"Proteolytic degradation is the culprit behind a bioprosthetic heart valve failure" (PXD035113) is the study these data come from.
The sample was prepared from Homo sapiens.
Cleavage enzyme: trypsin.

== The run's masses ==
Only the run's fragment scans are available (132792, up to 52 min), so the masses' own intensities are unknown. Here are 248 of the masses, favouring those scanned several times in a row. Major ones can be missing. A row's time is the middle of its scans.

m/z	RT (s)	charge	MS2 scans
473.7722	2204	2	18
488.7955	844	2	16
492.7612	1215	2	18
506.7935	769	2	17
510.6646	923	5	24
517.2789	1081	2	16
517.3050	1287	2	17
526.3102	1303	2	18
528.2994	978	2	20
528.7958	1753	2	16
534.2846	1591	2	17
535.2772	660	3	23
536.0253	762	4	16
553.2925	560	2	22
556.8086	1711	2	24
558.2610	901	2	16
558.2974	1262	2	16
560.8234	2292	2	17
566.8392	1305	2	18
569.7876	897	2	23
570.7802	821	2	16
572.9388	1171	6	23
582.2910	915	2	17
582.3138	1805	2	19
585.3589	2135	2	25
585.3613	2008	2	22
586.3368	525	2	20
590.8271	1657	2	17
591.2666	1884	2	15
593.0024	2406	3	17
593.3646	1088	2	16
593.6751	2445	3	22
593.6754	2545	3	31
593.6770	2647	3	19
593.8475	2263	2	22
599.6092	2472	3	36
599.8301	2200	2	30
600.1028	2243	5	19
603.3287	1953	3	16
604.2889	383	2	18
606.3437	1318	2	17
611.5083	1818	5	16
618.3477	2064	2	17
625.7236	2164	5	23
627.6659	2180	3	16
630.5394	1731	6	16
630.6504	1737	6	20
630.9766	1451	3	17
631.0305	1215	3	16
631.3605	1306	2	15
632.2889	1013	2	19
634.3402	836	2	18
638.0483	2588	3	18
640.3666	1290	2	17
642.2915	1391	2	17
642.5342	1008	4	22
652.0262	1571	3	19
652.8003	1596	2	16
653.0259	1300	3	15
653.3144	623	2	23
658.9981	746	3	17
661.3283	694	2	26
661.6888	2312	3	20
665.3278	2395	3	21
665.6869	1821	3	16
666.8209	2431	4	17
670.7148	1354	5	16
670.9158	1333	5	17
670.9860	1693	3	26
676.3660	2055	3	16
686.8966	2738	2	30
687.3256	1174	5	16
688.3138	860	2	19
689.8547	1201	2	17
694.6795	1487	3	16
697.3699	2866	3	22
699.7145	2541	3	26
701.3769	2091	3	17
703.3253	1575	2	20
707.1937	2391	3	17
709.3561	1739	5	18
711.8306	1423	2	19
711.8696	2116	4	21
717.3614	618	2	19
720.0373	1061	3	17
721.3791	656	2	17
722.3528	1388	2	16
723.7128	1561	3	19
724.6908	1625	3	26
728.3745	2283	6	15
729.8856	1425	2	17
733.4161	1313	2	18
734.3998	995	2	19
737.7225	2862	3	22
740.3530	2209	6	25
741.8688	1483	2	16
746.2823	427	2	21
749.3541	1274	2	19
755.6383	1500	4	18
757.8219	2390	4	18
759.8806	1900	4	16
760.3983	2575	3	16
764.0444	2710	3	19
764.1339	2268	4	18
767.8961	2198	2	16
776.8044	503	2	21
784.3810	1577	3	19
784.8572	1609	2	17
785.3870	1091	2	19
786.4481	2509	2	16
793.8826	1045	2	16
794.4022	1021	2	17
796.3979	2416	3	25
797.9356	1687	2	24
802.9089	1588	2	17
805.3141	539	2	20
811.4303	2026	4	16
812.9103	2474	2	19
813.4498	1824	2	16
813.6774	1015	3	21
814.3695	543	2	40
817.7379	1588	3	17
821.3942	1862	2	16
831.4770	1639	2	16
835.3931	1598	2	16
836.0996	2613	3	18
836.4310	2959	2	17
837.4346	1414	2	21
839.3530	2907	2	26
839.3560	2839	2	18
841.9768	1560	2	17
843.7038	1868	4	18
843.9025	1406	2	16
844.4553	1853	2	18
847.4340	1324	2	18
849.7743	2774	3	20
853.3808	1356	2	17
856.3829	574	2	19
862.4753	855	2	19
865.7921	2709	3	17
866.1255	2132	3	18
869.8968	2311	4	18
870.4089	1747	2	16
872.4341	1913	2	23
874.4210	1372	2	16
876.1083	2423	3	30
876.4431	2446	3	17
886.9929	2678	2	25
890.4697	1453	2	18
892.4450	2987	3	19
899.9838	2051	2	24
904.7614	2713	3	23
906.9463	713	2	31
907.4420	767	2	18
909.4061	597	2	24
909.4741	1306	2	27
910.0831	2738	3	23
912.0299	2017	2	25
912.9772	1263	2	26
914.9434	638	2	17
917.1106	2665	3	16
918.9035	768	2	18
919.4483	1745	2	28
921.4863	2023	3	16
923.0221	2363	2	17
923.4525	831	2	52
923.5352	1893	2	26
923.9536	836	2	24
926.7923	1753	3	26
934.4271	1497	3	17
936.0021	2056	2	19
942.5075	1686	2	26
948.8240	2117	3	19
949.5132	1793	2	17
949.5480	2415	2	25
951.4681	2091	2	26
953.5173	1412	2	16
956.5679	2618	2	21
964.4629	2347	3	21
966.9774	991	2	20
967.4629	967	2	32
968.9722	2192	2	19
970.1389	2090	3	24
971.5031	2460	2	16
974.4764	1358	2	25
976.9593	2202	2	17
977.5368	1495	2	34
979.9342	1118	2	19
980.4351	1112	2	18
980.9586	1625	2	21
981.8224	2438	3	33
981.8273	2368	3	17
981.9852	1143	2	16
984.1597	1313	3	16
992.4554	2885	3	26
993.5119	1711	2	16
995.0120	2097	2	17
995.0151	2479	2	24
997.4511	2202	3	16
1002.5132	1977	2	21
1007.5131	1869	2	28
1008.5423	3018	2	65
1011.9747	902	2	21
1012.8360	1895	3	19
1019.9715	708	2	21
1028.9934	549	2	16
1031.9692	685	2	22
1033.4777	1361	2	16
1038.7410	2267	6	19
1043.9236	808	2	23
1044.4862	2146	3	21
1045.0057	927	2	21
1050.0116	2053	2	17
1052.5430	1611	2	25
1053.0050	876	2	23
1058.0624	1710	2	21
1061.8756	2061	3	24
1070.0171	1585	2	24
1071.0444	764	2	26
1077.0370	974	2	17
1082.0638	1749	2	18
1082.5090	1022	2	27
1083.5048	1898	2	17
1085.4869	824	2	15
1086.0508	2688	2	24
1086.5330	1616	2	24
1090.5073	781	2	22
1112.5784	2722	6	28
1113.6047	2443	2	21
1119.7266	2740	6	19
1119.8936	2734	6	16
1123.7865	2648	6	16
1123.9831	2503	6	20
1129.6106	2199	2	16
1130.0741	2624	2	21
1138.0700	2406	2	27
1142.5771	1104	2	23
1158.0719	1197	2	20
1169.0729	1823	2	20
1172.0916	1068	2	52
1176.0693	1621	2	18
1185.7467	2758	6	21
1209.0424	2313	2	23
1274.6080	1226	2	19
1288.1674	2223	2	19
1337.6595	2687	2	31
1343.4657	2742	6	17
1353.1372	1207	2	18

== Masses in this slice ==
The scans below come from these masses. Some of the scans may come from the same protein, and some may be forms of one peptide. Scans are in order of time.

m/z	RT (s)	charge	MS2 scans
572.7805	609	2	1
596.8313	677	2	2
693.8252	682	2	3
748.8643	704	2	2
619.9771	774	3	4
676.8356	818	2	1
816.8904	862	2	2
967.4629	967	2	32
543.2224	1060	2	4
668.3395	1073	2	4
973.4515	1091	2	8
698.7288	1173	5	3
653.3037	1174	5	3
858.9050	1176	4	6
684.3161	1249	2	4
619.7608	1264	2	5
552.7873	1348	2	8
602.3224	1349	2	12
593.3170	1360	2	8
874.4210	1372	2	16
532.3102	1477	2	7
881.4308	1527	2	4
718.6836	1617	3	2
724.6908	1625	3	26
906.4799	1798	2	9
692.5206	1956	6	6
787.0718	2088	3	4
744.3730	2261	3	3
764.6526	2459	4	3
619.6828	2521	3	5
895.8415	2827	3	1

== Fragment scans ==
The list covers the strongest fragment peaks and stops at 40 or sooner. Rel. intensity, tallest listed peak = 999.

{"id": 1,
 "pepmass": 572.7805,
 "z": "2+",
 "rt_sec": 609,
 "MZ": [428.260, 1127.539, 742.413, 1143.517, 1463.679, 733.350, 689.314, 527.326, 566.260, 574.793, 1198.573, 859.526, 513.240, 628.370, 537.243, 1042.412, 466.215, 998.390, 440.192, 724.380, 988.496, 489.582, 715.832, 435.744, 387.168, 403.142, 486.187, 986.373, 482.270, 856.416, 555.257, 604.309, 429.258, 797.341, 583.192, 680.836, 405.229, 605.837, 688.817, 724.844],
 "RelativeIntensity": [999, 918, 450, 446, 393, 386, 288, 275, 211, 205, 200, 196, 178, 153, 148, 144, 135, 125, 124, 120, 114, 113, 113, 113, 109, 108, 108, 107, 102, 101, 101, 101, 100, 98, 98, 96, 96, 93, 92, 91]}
Proposed sequence: C(+57.02)GGQNTVPGVR
Confidence: near certain, 99%
Source protein: Hyaluronan and proteoglycan link protein 1 (HAPLN1, P10915)
Fragment matches: 403.142 b4; 428.260 y4; 435.744 y8^2; 527.326 y5; 628.370 y6; 742.413 y7

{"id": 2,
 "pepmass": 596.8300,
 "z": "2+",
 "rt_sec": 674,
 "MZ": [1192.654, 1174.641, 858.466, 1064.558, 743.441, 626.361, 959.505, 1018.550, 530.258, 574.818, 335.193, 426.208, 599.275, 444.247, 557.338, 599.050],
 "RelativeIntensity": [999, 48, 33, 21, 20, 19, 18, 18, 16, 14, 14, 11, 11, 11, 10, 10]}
Proposed sequence: SRVTISVDTSK
Confidence: very likely, 90%
Source protein: Immunoglobulin heavy variable 4-39 (IGHV4-39, P01824) (or a close relative)
Fragment matches: 335.193 y3; 557.338 b5; 626.361 b6-H2O; 743.441 b7; 858.466 b8; 959.505 b9; 1192.654 prec

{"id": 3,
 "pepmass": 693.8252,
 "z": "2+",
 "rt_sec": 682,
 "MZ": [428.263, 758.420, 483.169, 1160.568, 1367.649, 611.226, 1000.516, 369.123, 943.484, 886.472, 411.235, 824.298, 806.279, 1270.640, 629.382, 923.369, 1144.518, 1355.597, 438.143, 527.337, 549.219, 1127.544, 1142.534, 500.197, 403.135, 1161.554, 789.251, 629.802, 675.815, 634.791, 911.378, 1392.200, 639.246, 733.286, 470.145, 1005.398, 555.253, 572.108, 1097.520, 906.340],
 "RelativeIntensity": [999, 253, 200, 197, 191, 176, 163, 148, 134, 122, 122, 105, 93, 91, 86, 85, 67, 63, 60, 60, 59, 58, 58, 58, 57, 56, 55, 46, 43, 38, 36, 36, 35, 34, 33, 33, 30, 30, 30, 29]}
Proposed sequence: unassigned

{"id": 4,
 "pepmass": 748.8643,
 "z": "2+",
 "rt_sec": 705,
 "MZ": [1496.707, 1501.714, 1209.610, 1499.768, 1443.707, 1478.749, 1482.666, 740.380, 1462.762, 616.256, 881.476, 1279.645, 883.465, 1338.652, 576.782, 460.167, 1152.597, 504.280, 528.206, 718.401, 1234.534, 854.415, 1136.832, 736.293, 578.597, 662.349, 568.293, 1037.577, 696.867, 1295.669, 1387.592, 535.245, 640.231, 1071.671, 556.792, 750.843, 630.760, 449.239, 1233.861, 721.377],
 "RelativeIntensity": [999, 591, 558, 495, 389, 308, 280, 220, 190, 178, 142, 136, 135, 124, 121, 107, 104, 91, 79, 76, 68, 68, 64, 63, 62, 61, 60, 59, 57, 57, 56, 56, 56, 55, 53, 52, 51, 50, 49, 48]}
Proposed sequence: (+57.02)-TEGDGVYTLNDKK
Confidence: very likely, 85%
Alternative assignments: none of these [long shot, 15%]
Source protein: Haptoglobin (HP, P00738) (or a close relative)
Fragment matches: 460.167 b4; 504.280 y4; 568.293 y10-NH3^2; 616.256 b6; 718.401 y6; 881.476 y7; 1037.577 y9; 1152.597 y10; 1209.610 y11; 1338.652 y12

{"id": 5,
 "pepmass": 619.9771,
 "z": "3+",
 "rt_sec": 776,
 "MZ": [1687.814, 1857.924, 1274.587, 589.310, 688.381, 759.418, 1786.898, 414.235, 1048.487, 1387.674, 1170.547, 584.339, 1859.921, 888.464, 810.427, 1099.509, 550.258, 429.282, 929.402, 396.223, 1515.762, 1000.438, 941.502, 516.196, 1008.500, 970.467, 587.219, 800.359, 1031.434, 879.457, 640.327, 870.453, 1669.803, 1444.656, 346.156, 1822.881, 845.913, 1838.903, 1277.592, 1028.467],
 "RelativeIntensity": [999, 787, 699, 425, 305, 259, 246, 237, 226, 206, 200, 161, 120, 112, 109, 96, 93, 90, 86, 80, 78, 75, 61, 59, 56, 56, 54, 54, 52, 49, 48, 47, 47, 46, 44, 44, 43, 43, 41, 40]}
Proposed sequence: AVGDKLPEC(+57.02)EAVC(+57.02)GKPK
Confidence: near certain, 99%
Source protein: Haptoglobin (HP, P00738) (or a close relative)
Fragment matches: 346.156 internal C(+57.02)GK; 414.235 internal GDKL; 429.282 y4; 550.258 b10^2; 584.339 b6; 589.310 y5; 688.381 y6; 759.418 y7; 870.453 y8-H2O; 888.464 y8; 970.467 b9; 1048.487 y9; 1099.509 b10; 1170.547 b11; 1274.587 y11; 1387.674 y12; 1515.762 y13; 1669.803 y15-H2O; 1687.814 y15; 1786.898 y16; 1857.924 prec

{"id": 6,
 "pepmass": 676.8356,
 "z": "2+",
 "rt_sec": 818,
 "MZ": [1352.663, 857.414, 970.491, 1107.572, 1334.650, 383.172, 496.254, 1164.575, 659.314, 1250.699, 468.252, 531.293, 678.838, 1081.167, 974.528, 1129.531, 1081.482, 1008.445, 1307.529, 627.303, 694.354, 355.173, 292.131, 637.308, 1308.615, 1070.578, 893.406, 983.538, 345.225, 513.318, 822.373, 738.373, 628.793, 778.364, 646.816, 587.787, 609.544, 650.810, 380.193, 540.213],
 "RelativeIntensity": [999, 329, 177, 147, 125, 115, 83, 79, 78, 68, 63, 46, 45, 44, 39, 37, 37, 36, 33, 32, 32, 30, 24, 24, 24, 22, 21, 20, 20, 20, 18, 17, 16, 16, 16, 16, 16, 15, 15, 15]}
Proposed sequence: no reliable match

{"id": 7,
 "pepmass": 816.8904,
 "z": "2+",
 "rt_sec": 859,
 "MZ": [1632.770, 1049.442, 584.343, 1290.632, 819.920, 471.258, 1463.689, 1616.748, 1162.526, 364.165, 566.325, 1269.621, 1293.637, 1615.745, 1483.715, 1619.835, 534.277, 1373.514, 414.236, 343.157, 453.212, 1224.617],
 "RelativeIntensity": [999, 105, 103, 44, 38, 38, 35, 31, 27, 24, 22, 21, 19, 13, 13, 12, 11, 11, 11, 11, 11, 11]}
Compared with scan 5, this peptide measures about 225.14 Da lighter. Shared peaks include that scan's b6. Shifted by that mass: scan 5's y5 to 364.165 (y3 here), y7 to 534.277 (y5 here), y11 to 1049.442 (y9 here), y12 to 1162.526 (y10 here), y13 to 1290.632 (y11 here).
Proposed sequence: AVGDKLPEC(+57.02)EAVC(+57.02)GK
Confidence: very likely, 90%
Source protein: Haptoglobin (HP, P00738) (or a close relative)
Fragment matches: 364.165 y3; 414.236 internal GDKL; 471.258 b5; 534.277 y5; 584.343 b6; 1049.442 y9; 1162.526 y10; 1269.621 b12; 1290.632 y11; 1632.770 prec

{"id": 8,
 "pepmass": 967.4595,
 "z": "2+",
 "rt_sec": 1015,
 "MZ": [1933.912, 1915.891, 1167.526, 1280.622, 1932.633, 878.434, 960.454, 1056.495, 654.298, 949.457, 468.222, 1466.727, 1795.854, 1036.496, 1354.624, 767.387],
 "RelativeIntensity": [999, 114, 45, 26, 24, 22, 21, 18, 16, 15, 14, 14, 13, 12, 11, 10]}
Proposed sequence: HTASAWLMSAPNSGPHNR
Confidence: very likely, 90%
Source protein: N-acetylmuramoyl-L-alanine amidase (PGLYRP2, Q96PD5)
Fragment matches: 468.222 b5; 654.298 b6; 767.387 b7; 878.434 y8; 949.457 y9; 1036.496 y10; 1056.495 b10; 1167.526 y11; 1280.622 y12; 1354.624 b13; 1933.912 prec

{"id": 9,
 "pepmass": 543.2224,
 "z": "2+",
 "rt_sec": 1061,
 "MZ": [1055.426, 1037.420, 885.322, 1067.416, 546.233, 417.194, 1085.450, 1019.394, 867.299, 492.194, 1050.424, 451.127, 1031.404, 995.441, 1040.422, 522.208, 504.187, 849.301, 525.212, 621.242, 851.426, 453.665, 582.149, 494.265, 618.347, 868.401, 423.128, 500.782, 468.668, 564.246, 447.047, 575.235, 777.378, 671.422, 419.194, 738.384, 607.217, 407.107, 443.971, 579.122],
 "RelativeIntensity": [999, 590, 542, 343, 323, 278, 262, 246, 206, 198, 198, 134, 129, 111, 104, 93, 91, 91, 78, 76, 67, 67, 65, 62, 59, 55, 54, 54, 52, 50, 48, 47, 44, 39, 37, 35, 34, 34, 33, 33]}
Proposed sequence: SIC(+57.02)MVC(+57.02)C(+57.02)R
Confidence: toss-up, 40%
Alternative assignments: none of these [toss-up, 60%]
Source protein: Zinc finger FYVE domain-containing protein 26 (ZFYVE26, Q68DK2), if the peptide is right
Fragment matches: 492.194 b4; 885.322 y6

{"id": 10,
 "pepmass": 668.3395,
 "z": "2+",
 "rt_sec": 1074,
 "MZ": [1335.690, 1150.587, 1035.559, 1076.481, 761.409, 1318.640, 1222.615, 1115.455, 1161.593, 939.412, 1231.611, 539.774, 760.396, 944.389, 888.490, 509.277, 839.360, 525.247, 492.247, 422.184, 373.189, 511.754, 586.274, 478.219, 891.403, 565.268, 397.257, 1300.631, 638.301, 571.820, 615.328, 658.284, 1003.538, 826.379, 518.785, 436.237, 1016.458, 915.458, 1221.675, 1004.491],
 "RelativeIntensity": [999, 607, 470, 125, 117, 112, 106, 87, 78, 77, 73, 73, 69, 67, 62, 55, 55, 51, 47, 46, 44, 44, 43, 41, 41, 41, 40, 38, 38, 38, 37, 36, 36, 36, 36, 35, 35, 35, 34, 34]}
Proposed sequence: NAN(+0.98)FKFTDHLK
Confidence: near certain, 98%
Source protein: Haptoglobin (HP, P00738)
Fragment matches: 397.257 y3; 436.237 y7-NH3^2; 492.247 internal KFTD; 509.277 y8-H2O^2; 586.274 b10-H2O^2; 760.396 y6; 888.490 y7; 939.412 b8; 1035.559 y8; 1076.481 b9; 1150.587 y9

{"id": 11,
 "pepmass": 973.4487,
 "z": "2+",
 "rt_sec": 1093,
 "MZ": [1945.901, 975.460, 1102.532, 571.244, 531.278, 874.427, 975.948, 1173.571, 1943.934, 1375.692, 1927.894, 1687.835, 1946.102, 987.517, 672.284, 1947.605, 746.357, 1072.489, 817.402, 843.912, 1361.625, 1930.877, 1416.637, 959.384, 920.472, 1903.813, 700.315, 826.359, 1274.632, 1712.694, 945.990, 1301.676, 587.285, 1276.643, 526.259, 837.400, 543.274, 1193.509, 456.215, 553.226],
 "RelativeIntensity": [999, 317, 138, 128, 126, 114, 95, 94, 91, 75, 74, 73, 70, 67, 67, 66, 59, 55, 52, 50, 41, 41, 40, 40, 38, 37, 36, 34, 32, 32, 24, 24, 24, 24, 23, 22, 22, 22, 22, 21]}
Proposed sequence: DGSPDVTTADIGANTPDATK
Confidence: near certain, 99%
Source protein: N-acetylmuramoyl-L-alanine amidase (PGLYRP2, Q96PD5)
Fragment matches: 531.278 y5; 553.226 b6-H2O; 571.244 b6; 587.285 y12^2; 672.284 b7; 746.357 y7; 817.402 y8; 826.359 b9-H2O; 843.912 y17^2; 874.427 y9; 959.384 b10; 987.517 y10; 1072.489 b11; 1102.532 y11; 1173.571 y12; 1274.632 y13; 1375.692 y14; 1945.901 prec

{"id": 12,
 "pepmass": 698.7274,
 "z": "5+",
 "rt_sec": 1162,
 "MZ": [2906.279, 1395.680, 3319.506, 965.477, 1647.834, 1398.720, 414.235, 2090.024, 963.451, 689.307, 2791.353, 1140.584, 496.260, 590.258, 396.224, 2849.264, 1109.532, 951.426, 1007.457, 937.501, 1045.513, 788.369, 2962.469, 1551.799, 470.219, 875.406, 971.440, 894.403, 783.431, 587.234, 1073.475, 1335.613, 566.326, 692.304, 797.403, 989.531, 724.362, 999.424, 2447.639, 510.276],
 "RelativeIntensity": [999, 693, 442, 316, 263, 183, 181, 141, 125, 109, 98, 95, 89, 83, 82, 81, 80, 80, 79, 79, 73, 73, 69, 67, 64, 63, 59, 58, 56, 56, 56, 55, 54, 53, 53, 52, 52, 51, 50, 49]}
Proposed sequence: AVGDKLPEC(+57.02)EADDGC(+57.02)PKPPEIAHGYVEH(+57.02)SVR
Confidence: long shot, 15%
Alternative assignments: AVGDKLPEC(+57.02)EADDGC(+57.02)PKPPEIAH(+57.02)GYVEHSVR [long shot, 10%]; AVGDKLPEC(+57.02)EADDGC(+57.02)PKPPEIAHGYVE(+57.02)HSVR [long shot, 5%]; AVGDKLPEC(+57.02)EADDGC(+57.02)PKPPE(+57.02)IAHGYVEHSVR [long shot, 5%]; none of these [likely, 65%]
The doubt is over which residue is modified.
Source protein: Haptoglobin (HP, P00738), if the peptide is right
Fragment matches, taking the likeliest candidate: 414.235 internal GDKL; 566.326 b6-H2O; 1045.513 y18^2; 1647.834 y14; 2090.024 y18; 2906.279 y25; 3319.506 y29

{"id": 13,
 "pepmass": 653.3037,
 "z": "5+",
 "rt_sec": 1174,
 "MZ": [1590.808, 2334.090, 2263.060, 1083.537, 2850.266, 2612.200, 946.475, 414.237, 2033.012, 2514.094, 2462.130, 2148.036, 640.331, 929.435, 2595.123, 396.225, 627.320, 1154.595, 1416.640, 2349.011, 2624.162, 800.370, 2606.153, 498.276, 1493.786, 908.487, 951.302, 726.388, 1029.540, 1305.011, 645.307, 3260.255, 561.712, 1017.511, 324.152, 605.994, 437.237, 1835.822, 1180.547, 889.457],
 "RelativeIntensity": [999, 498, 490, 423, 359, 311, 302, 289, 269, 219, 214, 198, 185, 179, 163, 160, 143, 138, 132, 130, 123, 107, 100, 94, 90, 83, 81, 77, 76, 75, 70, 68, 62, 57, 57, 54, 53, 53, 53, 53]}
Proposed sequence: GDKLPEC(+57.02)EADDGC(+57.02)PKPPEIAHGYVEHSVR
Confidence: near certain, 99%
Source protein: Haptoglobin (HP, P00738)
Fragment matches: 396.225 b4-H2O; 414.237 b4; 498.276 y4; 605.994 y16^3; 627.320 y5; 640.331 b6; 726.388 y6; 800.370 b7; 889.457 y7; 908.487 y16^2; 946.475 y8; 1083.537 y9; 1416.640 y25-NH3^2; 1590.808 y14; 2033.012 y18; 2148.036 y19; 2263.060 y20; 2334.090 y21; 2606.153 y23-NH3

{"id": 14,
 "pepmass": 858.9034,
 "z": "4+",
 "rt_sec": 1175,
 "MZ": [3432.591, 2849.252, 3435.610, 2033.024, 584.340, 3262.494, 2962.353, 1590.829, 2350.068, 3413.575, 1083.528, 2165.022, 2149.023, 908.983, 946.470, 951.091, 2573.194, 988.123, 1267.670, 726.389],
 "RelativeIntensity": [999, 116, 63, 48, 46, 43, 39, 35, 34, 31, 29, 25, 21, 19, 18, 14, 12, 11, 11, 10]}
Against scan 13, the neutral mass is about 170.10 Da heavier. Shared peaks include scan 13's y6, y8, y9, y14 and y18. Moved by the same mass: scan 13's b4 to 584.340 (b6 here).
Proposed sequence: AVGDKLPEC(+57.02)EADDGC(+57.02)PKPPEIAHGYVEHSVR
Confidence: very likely, 90%
Source protein: Haptoglobin (HP, P00738)
Fragment matches: 584.340 b6; 726.389 y6; 946.470 y8; 988.123 y26^3; 1083.528 y9; 1267.670 y11; 1590.829 y14; 2033.024 y18; 2350.068 b22; 2849.252 y25; 2962.353 y26; 3262.494 y29; 3432.591 prec

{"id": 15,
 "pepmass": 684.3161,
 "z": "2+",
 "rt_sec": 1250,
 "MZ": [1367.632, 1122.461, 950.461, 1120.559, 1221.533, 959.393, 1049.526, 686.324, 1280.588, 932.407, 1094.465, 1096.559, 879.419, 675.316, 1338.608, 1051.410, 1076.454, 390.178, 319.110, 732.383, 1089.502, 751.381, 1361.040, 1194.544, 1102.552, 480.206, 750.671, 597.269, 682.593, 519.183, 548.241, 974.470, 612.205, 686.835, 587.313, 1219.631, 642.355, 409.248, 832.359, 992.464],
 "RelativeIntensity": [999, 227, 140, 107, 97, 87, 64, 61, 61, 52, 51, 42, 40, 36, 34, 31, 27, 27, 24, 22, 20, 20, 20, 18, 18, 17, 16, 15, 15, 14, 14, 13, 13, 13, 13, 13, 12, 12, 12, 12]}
Proposed sequence: SC(+57.02)AVAEYGVYVK plus a sodium ion in place of a proton (+21.982 Da), site not determined
Confidence: very likely, 90%
Source protein: Haptoglobin (HP, P00738) (or a close relative)
Fragment matches: 319.110 b3; 409.248 y3; 675.316 prec-H2O^2; 879.419 y7; 950.461 y8; 959.393 b9; 1049.526 y9; 1094.465 a10; 1102.552 y10-H2O; 1120.559 y10; 1122.461 b10; 1221.533 b11; 1280.588 y11; 1367.632 prec

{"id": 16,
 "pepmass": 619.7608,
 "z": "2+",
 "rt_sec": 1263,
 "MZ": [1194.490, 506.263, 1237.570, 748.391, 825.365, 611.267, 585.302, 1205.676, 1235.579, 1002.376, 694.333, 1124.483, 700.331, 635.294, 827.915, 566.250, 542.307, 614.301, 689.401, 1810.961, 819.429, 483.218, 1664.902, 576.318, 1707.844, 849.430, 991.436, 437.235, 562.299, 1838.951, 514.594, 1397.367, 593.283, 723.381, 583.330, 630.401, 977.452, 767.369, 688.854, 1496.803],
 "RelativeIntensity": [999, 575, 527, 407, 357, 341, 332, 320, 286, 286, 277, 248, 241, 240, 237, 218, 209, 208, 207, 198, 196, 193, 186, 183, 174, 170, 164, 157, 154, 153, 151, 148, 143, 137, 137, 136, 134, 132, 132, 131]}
Proposed sequence: NPAMMQEMMR
Confidence: toss-up, 40%
Alternative assignments: none of these [toss-up, 60%]
Source protein: Ubiquilin-1 (UBQLN1, Q9UMX0) (or a close relative), if the peptide is right
Fragment matches: 566.250 y4; 1124.483 y9
Probable second peptide in the scan: RIAEDDGKPRPAFSNALEPDFK/4 at m/z 619.06, with 506.263 y4; 585.302 b5; 700.331 b6; 748.391 y6; 819.429 y7; 1838.951 b17

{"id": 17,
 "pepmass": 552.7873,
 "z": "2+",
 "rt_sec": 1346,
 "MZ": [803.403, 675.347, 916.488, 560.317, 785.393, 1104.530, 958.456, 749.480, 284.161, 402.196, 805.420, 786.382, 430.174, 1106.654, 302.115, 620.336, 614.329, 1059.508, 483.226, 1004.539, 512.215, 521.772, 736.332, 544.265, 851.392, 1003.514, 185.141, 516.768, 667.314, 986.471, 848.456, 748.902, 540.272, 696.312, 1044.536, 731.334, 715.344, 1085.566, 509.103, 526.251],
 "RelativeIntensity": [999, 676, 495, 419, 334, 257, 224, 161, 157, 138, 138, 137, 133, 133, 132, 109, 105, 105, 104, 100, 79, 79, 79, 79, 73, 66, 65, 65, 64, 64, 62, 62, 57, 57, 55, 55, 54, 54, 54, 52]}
Proposed sequence: TSIQDWVQK
Confidence: near certain, 99%
Source protein: Haptoglobin (HP, P00738)
Fragment matches: 284.161 b3-H2O; 302.115 internal DW; 430.174 internal QDW; 560.317 y4; 675.347 y5; 731.334 b6; 785.393 y6-H2O; 786.382 y6-NH3; 803.403 y6; 916.488 y7; 958.456 b8; 1003.514 y8

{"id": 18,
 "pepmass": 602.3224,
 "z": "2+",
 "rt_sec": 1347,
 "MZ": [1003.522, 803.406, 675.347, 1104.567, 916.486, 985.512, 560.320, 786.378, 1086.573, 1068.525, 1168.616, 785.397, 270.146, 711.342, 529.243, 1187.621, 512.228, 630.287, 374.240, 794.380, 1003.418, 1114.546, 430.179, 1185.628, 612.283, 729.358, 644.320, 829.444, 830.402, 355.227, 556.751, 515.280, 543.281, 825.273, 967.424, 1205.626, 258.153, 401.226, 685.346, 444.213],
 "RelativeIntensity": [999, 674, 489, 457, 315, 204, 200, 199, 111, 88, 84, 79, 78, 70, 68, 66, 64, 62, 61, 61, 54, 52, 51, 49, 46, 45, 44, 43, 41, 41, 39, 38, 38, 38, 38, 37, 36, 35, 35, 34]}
Against scan 17, this peptide measures about 99.07 Da heavier. The peaks in common include that scan's y4, y5, y6, y7 and y8. Shifted by that mass: that scan's b6 to 830.402 (b7 here).
Proposed sequence: VTSIQDWVQK
Confidence: near certain, 99%
Source protein: Haptoglobin (HP, P00738)
Fragment matches: 270.146 b3-H2O; 374.240 y3; 529.243 internal QDWV; 560.320 y4; 644.320 b6; 675.347 y5; 785.397 y6-H2O; 786.378 y6-NH3; 803.406 y6; 830.402 b7; 916.486 y7; 985.512 y8-H2O; 1003.522 y8; 1104.567 y9

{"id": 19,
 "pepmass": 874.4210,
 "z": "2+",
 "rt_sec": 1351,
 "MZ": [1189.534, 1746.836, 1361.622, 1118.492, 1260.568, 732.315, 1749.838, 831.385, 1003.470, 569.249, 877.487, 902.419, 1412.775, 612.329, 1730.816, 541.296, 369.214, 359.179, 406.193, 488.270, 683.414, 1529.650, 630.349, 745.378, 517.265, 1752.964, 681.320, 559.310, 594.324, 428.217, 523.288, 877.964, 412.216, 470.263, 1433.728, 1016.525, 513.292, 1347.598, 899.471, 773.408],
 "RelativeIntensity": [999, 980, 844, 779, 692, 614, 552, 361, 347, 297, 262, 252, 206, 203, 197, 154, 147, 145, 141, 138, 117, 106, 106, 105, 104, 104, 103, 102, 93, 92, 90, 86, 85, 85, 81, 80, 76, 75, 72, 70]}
Proposed sequence: LSSVTAADTAVYYC(+57.02)AR
Confidence: near certain, 99%
Source protein: Immunoglobulin heavy variable 4-39 (IGHV4-39, P01824) (or a close relative)
Fragment matches: 369.214 b4-H2O; 406.193 y3; 470.263 b5-H2O; 488.270 b5; 541.296 b6-H2O; 559.310 b6; 569.249 y4; 612.329 b7-H2O; 630.349 b7; 681.320 y12^2; 732.315 y5; 745.378 b8; 831.385 y6; 902.419 y7; 1003.470 y8; 1016.525 b11; 1118.492 y9; 1189.534 y10; 1260.568 y11; 1361.622 y12

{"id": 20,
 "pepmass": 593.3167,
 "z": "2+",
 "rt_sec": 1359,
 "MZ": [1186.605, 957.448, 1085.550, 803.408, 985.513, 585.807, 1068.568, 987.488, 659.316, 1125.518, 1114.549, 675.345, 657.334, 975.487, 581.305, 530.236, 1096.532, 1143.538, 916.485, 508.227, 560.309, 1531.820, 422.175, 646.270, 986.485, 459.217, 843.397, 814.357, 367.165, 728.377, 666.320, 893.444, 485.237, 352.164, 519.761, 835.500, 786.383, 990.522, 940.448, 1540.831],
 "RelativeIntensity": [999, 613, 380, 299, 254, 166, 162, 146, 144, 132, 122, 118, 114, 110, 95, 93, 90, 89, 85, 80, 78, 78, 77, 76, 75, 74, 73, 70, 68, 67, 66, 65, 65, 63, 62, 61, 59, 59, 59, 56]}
Compared with scan 18, the neutral mass is about 18.01 Da lighter. The peaks in common include scan 18's y4, y5, y6 and y7. Shifted by that mass: scan 18's y8 to 985.513.
Proposed sequence: VTS(-18.01)IQDWVQK
Confidence: likely, 80%
Alternative assignments: VT(-18.01)SIQDWVQK [long shot, 10%]
The doubt is over which residue is modified.
Source protein: Haptoglobin (HP, P00738)
Fragment matches, taking the likeliest candidate: 560.309 y4; 657.334 y5-H2O; 675.345 y5; 786.383 y6-NH3; 803.408 y6; 893.444 b8-H2O; 916.485 y7; 985.513 y8; 1068.568 y9-H2O

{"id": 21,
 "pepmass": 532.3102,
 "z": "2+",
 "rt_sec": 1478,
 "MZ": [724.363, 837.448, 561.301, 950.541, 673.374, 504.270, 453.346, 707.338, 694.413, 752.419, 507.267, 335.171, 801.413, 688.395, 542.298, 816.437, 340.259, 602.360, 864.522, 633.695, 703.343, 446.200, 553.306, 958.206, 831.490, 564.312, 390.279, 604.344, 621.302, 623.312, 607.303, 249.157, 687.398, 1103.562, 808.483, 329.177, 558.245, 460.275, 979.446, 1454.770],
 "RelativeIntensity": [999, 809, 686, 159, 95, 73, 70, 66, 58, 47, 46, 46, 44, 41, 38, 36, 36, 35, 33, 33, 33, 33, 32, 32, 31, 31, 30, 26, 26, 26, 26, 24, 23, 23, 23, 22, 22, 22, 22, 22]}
Proposed sequence: ILLTLPEQH
Confidence: very likely, 95%
Source protein: Zinc finger FYVE domain-containing protein 26 (ZFYVE26, Q68DK2)
Fragment matches: 340.259 b3; 623.312 y5; 707.338 y6-NH3; 724.363 y6; 837.448 y7; 950.541 y8

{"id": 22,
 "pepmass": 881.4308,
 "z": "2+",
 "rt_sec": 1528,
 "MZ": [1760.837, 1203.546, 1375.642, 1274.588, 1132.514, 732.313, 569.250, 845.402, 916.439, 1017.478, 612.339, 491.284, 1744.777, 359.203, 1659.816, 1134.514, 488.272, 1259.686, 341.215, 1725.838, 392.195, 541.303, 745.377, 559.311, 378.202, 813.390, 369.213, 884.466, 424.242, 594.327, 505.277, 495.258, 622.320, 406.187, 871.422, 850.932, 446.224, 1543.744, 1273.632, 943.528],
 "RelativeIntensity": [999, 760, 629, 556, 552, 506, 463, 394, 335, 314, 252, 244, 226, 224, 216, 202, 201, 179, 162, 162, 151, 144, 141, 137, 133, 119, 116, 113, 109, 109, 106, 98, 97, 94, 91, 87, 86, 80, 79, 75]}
Proposed sequence: no reliable match

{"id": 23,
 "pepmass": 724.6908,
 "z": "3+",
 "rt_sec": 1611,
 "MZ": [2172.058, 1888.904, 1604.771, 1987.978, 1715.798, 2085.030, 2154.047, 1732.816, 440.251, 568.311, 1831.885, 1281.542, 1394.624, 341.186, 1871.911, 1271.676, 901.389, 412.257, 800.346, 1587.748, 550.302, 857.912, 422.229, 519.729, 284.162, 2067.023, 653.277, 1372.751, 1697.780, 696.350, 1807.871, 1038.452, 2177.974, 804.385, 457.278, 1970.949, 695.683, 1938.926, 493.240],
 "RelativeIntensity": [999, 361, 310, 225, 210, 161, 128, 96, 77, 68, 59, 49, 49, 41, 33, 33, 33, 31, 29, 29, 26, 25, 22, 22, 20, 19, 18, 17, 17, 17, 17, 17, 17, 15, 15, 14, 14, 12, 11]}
Proposed sequence: SPVGVQPILNEHTFC(+57.02)AGMSK
Confidence: near certain, 99%
Source protein: Haptoglobin (HP, P00738)
Fragment matches: 284.162 b3; 341.186 b4; 412.257 a5; 440.251 b5; 493.240 y5; 519.729 y9^2; 550.302 b6-H2O; 568.311 b6; 653.277 y6; 695.683 y19^3; 800.346 y7; 857.912 y15-H2O^2; 901.389 y8; 1038.452 y9; 1271.676 b12; 1281.542 y11; 1394.624 y12; 1604.771 y14; 1715.798 y15-NH3; 1732.816 y15; 1807.871 b17; 1831.885 y16; 1888.904 y17; 1938.926 b18; 1970.949 y18-NH3; 1987.978 y18; 2067.023 y19-H2O; 2085.030 y19; 2172.058 prec

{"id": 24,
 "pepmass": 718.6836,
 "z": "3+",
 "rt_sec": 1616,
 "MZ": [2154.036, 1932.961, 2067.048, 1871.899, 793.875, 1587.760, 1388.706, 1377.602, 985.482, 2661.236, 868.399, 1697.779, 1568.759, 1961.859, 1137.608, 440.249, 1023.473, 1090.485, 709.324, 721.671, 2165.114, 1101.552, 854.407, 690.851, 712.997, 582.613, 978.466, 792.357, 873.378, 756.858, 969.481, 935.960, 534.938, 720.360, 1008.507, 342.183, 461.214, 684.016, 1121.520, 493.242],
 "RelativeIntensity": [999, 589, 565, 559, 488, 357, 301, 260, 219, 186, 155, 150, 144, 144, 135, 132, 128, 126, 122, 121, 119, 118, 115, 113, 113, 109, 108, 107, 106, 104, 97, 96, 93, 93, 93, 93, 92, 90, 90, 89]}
Proposed sequence: SPVGVQPILNEHT(-18.01)FC(+57.02)AGMSK
Confidence: long shot, 20%
Alternative assignments: SPVGVQPILNE(-18.01)HTFC(+57.02)AGMSK [long shot, 10%]; none of these [likely, 70%]
The doubt is over which residue is modified.
Source protein: Haptoglobin (HP, P00738), if the peptide is right
Fragment matches, taking the likeliest candidate: 440.249 b5; 493.242 y5; 793.875 y14^2; 985.482 y18^2; 1697.779 y15-NH3; 2154.036 prec

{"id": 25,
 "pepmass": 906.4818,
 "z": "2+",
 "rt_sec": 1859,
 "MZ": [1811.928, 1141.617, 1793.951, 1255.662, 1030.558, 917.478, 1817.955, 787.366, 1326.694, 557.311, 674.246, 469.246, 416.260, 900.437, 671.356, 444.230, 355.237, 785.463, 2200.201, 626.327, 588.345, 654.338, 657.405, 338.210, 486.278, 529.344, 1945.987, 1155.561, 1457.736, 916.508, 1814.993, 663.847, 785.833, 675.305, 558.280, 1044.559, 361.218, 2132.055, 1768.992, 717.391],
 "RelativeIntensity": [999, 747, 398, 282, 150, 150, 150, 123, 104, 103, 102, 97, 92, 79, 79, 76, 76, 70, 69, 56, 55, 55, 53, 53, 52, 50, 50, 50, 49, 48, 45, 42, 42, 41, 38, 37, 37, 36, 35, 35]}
Proposed sequence: QLIMANPQMQQLIQR
Confidence: near certain, 99%
Source protein: Ubiquilin-1 (UBQLN1, Q9UMX0) (or a close relative)
Fragment matches: 338.210 b3-NH3; 355.237 b3; 416.260 y3; 469.246 b4-NH3; 486.278 b4; 529.344 y4; 557.311 b5; 654.338 b6-NH3; 657.405 y5; 663.847 y11^2; 671.356 b6; 785.463 y6; 916.508 y7; 1044.559 y8; 1141.617 y9; 1155.561 b10; 1255.662 y10; 1326.694 y11; 1457.736 y12

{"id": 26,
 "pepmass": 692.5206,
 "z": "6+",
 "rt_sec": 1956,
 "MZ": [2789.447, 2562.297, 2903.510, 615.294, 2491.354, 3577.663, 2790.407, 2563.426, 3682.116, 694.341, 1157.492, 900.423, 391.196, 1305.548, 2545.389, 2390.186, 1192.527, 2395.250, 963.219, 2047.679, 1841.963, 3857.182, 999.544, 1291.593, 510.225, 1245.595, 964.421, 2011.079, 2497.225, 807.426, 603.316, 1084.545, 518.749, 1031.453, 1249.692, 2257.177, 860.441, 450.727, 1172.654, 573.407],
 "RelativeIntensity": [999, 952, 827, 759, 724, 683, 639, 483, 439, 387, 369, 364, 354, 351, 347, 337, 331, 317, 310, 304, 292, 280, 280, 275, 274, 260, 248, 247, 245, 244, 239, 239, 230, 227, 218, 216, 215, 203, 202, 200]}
Proposed sequence: ALVYQHSPSTYIDLAVDEHGLWAIHSGPGTHSHLVLTK
Confidence: toss-up, 60%
Alternative assignments: none of these [toss-up, 40%]
Source protein: Olfactomedin-like protein 1 (OLFML1, Q6UWY5), if the peptide is right
Fragment matches: 391.196 b7-H2O^2; 573.407 y5; 615.294 b11-H2O^2; 1084.545 b10; 1172.654 y11-NH3; 2011.079 y19; 2562.297 y24; 2790.407 y26; 2903.510 y27; 3577.663 b33

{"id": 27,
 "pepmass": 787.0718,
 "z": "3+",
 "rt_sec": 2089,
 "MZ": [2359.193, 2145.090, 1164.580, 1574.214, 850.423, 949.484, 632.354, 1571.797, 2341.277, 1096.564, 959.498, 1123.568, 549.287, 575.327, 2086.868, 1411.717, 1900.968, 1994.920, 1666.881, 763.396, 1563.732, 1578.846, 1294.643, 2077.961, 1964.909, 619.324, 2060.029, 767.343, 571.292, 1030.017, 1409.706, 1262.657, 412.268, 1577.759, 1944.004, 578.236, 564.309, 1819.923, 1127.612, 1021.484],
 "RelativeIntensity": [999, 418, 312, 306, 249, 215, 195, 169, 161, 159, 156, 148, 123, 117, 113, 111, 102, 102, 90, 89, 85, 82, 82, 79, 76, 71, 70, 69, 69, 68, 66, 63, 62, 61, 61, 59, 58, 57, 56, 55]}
Proposed sequence: LTSDYLKEVDVFVSMGYHKK
Confidence: near certain, 99%
Source protein: Hyaluronan and proteoglycan link protein 1 (HAPLN1, P10915)
Fragment matches: 412.268 y3; 575.327 y4; 632.354 y5; 763.396 y6; 850.423 y7; 949.484 y8; 1096.564 y9; 1123.568 y19^2; 1164.580 b10; 1409.706 y12; 1666.881 y14; 2145.090 y18; 2359.193 prec

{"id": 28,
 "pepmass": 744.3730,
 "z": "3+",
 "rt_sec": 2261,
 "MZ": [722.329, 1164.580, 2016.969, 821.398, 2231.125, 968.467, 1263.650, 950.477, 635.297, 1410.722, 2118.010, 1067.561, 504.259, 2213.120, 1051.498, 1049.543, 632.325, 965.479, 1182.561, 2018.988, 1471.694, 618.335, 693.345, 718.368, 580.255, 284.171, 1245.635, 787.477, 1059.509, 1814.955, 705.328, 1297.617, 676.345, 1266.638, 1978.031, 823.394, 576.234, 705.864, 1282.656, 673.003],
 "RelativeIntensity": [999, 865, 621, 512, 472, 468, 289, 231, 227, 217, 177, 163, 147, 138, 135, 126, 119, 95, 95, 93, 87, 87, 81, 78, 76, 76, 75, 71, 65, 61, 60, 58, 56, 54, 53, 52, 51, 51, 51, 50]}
Against scan 27, the neutral mass is about 128.10 Da lighter. Shared peaks include that scan's b10. Shifted by that mass: scan 27's y3 to 284.171 (y2 here), y5 to 504.259 (y4 here), y6 to 635.297 (y5 here), y7 to 722.329 (y6 here), y8 to 821.398 (y7 here).
Proposed sequence: LTSDYLKEVDVFVSMGYHK
Confidence: near certain, 99%
Source protein: Hyaluronan and proteoglycan link protein 1 (HAPLN1, P10915)
Fragment matches: 284.171 y2; 504.259 y4; 580.255 b5; 632.325 b11^2; 635.297 y5; 693.345 b6; 705.864 b12^2; 722.329 y6; 821.398 y7; 950.477 b8; 965.479 y16^2; 968.467 y8; 1049.543 b9; 1059.509 y18^2; 1164.580 b10; 1182.561 y10; 1245.635 b11-H2O; 1263.650 b11; 1410.722 b12; 2016.969 y17; 2118.010 y18

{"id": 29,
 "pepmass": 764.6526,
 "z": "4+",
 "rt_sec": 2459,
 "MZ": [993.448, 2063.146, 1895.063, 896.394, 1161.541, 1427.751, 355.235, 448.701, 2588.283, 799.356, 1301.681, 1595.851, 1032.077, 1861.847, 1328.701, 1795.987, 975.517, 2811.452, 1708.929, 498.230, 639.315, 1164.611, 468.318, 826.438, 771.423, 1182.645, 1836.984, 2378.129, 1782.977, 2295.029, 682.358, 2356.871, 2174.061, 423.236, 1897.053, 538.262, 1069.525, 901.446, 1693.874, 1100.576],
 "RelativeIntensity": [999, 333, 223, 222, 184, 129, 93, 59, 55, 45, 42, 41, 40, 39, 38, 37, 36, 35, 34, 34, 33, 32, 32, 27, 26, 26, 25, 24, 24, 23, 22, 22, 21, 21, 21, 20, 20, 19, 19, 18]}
Proposed sequence: LLQLPLGFLYVHHTYVPAPPC(+57.02)TDFTR
Confidence: very likely, 90%
Source protein: N-acetylmuramoyl-L-alanine amidase (PGLYRP2, Q96PD5)
Fragment matches: 355.235 b3; 423.236 y3; 448.701 y7^2; 468.318 b4; 538.262 y4; 639.315 y5; 896.394 y7; 993.448 y8; 1032.077 b18^2; 1161.541 y10; 1795.987 b15; 1895.063 b16; 2063.146 b18; 2174.061 y18; 2378.129 y20; 2588.283 y22; 2811.452 y24-H2O

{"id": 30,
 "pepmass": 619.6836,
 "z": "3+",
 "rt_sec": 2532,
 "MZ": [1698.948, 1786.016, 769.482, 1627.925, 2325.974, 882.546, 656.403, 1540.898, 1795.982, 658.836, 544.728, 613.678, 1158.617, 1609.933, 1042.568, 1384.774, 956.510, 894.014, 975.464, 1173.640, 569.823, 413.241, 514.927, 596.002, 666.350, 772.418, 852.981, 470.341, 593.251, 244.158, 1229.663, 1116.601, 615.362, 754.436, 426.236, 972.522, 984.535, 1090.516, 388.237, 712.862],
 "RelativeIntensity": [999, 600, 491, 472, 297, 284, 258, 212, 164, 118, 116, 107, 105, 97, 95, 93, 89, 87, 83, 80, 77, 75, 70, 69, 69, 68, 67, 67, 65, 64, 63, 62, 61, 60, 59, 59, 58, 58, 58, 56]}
Proposed sequence: ASASSTNLKDILADLIPK
Confidence: very likely, 90%
Source protein: Citrate synthase, mitochondrial (CS, O75390)
Fragment matches: 413.241 internal DILA; 470.341 y4; 596.002 y17^3; 613.678 prec-H2O^3; 656.403 y6; 769.482 y7; 975.464 b10; 1540.898 y14; 1609.933 y15-H2O; 1627.925 y15; 1698.948 y16; 1786.016 y17

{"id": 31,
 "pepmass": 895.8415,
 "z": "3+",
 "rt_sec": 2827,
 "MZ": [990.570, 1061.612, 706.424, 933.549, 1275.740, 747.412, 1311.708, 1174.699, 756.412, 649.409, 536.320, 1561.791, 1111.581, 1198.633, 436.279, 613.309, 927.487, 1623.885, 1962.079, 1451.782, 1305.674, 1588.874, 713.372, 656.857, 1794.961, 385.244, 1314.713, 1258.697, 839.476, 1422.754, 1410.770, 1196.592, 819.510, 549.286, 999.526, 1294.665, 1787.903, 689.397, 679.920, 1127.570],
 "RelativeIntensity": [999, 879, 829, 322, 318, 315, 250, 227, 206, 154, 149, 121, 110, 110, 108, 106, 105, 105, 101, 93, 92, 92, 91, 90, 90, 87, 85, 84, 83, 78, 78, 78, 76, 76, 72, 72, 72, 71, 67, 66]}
Proposed sequence: AKSPPTMVDSLLAVTLAGNLGLTFLR
Confidence: very likely, 90%
Source protein: N-acetylmuramoyl-L-alanine amidase (PGLYRP2, Q96PD5)
Fragment matches: 385.244 internal SLLA; 536.320 y4; 649.409 y5; 689.397 y6-NH3; 706.424 y6; 713.372 b7; 747.412 b15-H2O^2; 756.412 b15^2; 819.510 y7; 839.476 b17-H2O^2; 933.549 y8; 990.570 y9; 1061.612 y10; 1127.570 b11; 1174.699 y11; 1258.697 y12-NH3; 1275.740 y12; 1294.665 b13-NH3; 1311.708 b13; 1410.770 b14; 1962.079 b20-H2O

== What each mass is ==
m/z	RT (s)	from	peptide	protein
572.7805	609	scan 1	C(+57.02)GGQNTVPGVR	HAPLN1
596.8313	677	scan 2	SRVTISVDTSK	IGHV4-39 (or a close relative)
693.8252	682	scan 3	unassigned	-
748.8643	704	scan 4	(+57.02)-TEGDGVYTLNDKK	HP (or a close relative)
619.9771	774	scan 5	AVGDKLPEC(+57.02)EAVC(+57.02)GKPK	HP (or a close relative)
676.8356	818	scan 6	unassigned	-
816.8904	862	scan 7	AVGDKLPEC(+57.02)EAVC(+57.02)GK	HP (or a close relative)
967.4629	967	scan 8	HTASAWLMSAPNSGPHNR	PGLYRP2
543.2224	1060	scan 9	SIC(+57.02)MVC(+57.02)C(+57.02)R (only a guess)	ZFYVE26, if the peptide is right
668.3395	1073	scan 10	NAN(+0.98)FKFTDHLK	HP
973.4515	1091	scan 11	DGSPDVTTADIGANTPDATK	PGLYRP2
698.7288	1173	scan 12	AVGDKLPEC(+57.02)EADDGC(+57.02)PKPPEIAHGYVEH(+57.02)SVR (only a guess)	HP, if the peptide is right
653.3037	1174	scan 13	GDKLPEC(+57.02)EADDGC(+57.02)PKPPEIAHGYVEHSVR	HP
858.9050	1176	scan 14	AVGDKLPEC(+57.02)EADDGC(+57.02)PKPPEIAHGYVEHSVR	HP
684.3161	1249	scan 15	SC(+57.02)AVAEYGVYVK plus a sodium ion in place of a proton (+21.982 Da), site not determined	HP (or a close relative)
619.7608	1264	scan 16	NPAMMQEMMR (only a guess)	UBQLN1 (or a close relative), if the peptide is right
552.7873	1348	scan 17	TSIQDWVQK	HP
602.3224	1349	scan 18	VTSIQDWVQK	HP
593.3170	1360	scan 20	VTS(-18.01)IQDWVQK (site uncertain)	HP
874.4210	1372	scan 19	LSSVTAADTAVYYC(+57.02)AR	IGHV4-39 (or a close relative)
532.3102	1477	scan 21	ILLTLPEQH	ZFYVE26
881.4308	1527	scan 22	unassigned	-
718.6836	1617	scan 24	SPVGVQPILNEHT(-18.01)FC(+57.02)AGMSK (only a guess)	HP, if the peptide is right
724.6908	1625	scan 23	SPVGVQPILNEHTFC(+57.02)AGMSK	HP
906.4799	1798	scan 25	QLIMANPQMQQLIQR	UBQLN1 (or a close relative)
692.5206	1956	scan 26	ALVYQHSPSTYIDLAVDEHGLWAIHSGPGTHSHLVLTK (uncertain)	OLFML1, if the peptide is right
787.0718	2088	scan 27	LTSDYLKEVDVFVSMGYHKK	HAPLN1
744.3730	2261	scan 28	LTSDYLKEVDVFVSMGYHK	HAPLN1
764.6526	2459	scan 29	LLQLPLGFLYVHHTYVPAPPC(+57.02)TDFTR	PGLYRP2
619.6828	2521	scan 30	ASASSTNLKDILADLIPK	CS
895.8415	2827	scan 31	AKSPPTMVDSLLAVTLAGNLGLTFLR	PGLYRP2

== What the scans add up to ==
- Scans 1, 27 and 28: 3 peptides of Hyaluronan and proteoglycan link protein 1 (HAPLN1, P10915). These scans cover residues 84-103 and 226-236 of its 354 residues.
- Scans 2 and 19: 2 peptides of Immunoglobulin heavy variable 4-39 (IGHV4-39, P01824). These scans cover residues 93-103 and 110-125 of its 125 residues. Each could also come from a close relative.
- Scans 4, 5, 7, 10, 13, 14, 15, 17, 18, 20 and 23: 10 peptides of Haptoglobin (HP, P00738). These scans cover residues 60-72, 78-108, 137-153, 287-297, 326-345 and 380-401 of its 406 residues. 4 of the peptides could also come from a close relative. Scans 12 and 24 may belong here too.
- Scans 8, 11, 29 and 31: 4 peptides of N-acetylmuramoyl-L-alanine amidase (PGLYRP2, Q96PD5). These scans cover residues 48-65, 175-194, 208-233 and 399-424 of its 576 residues.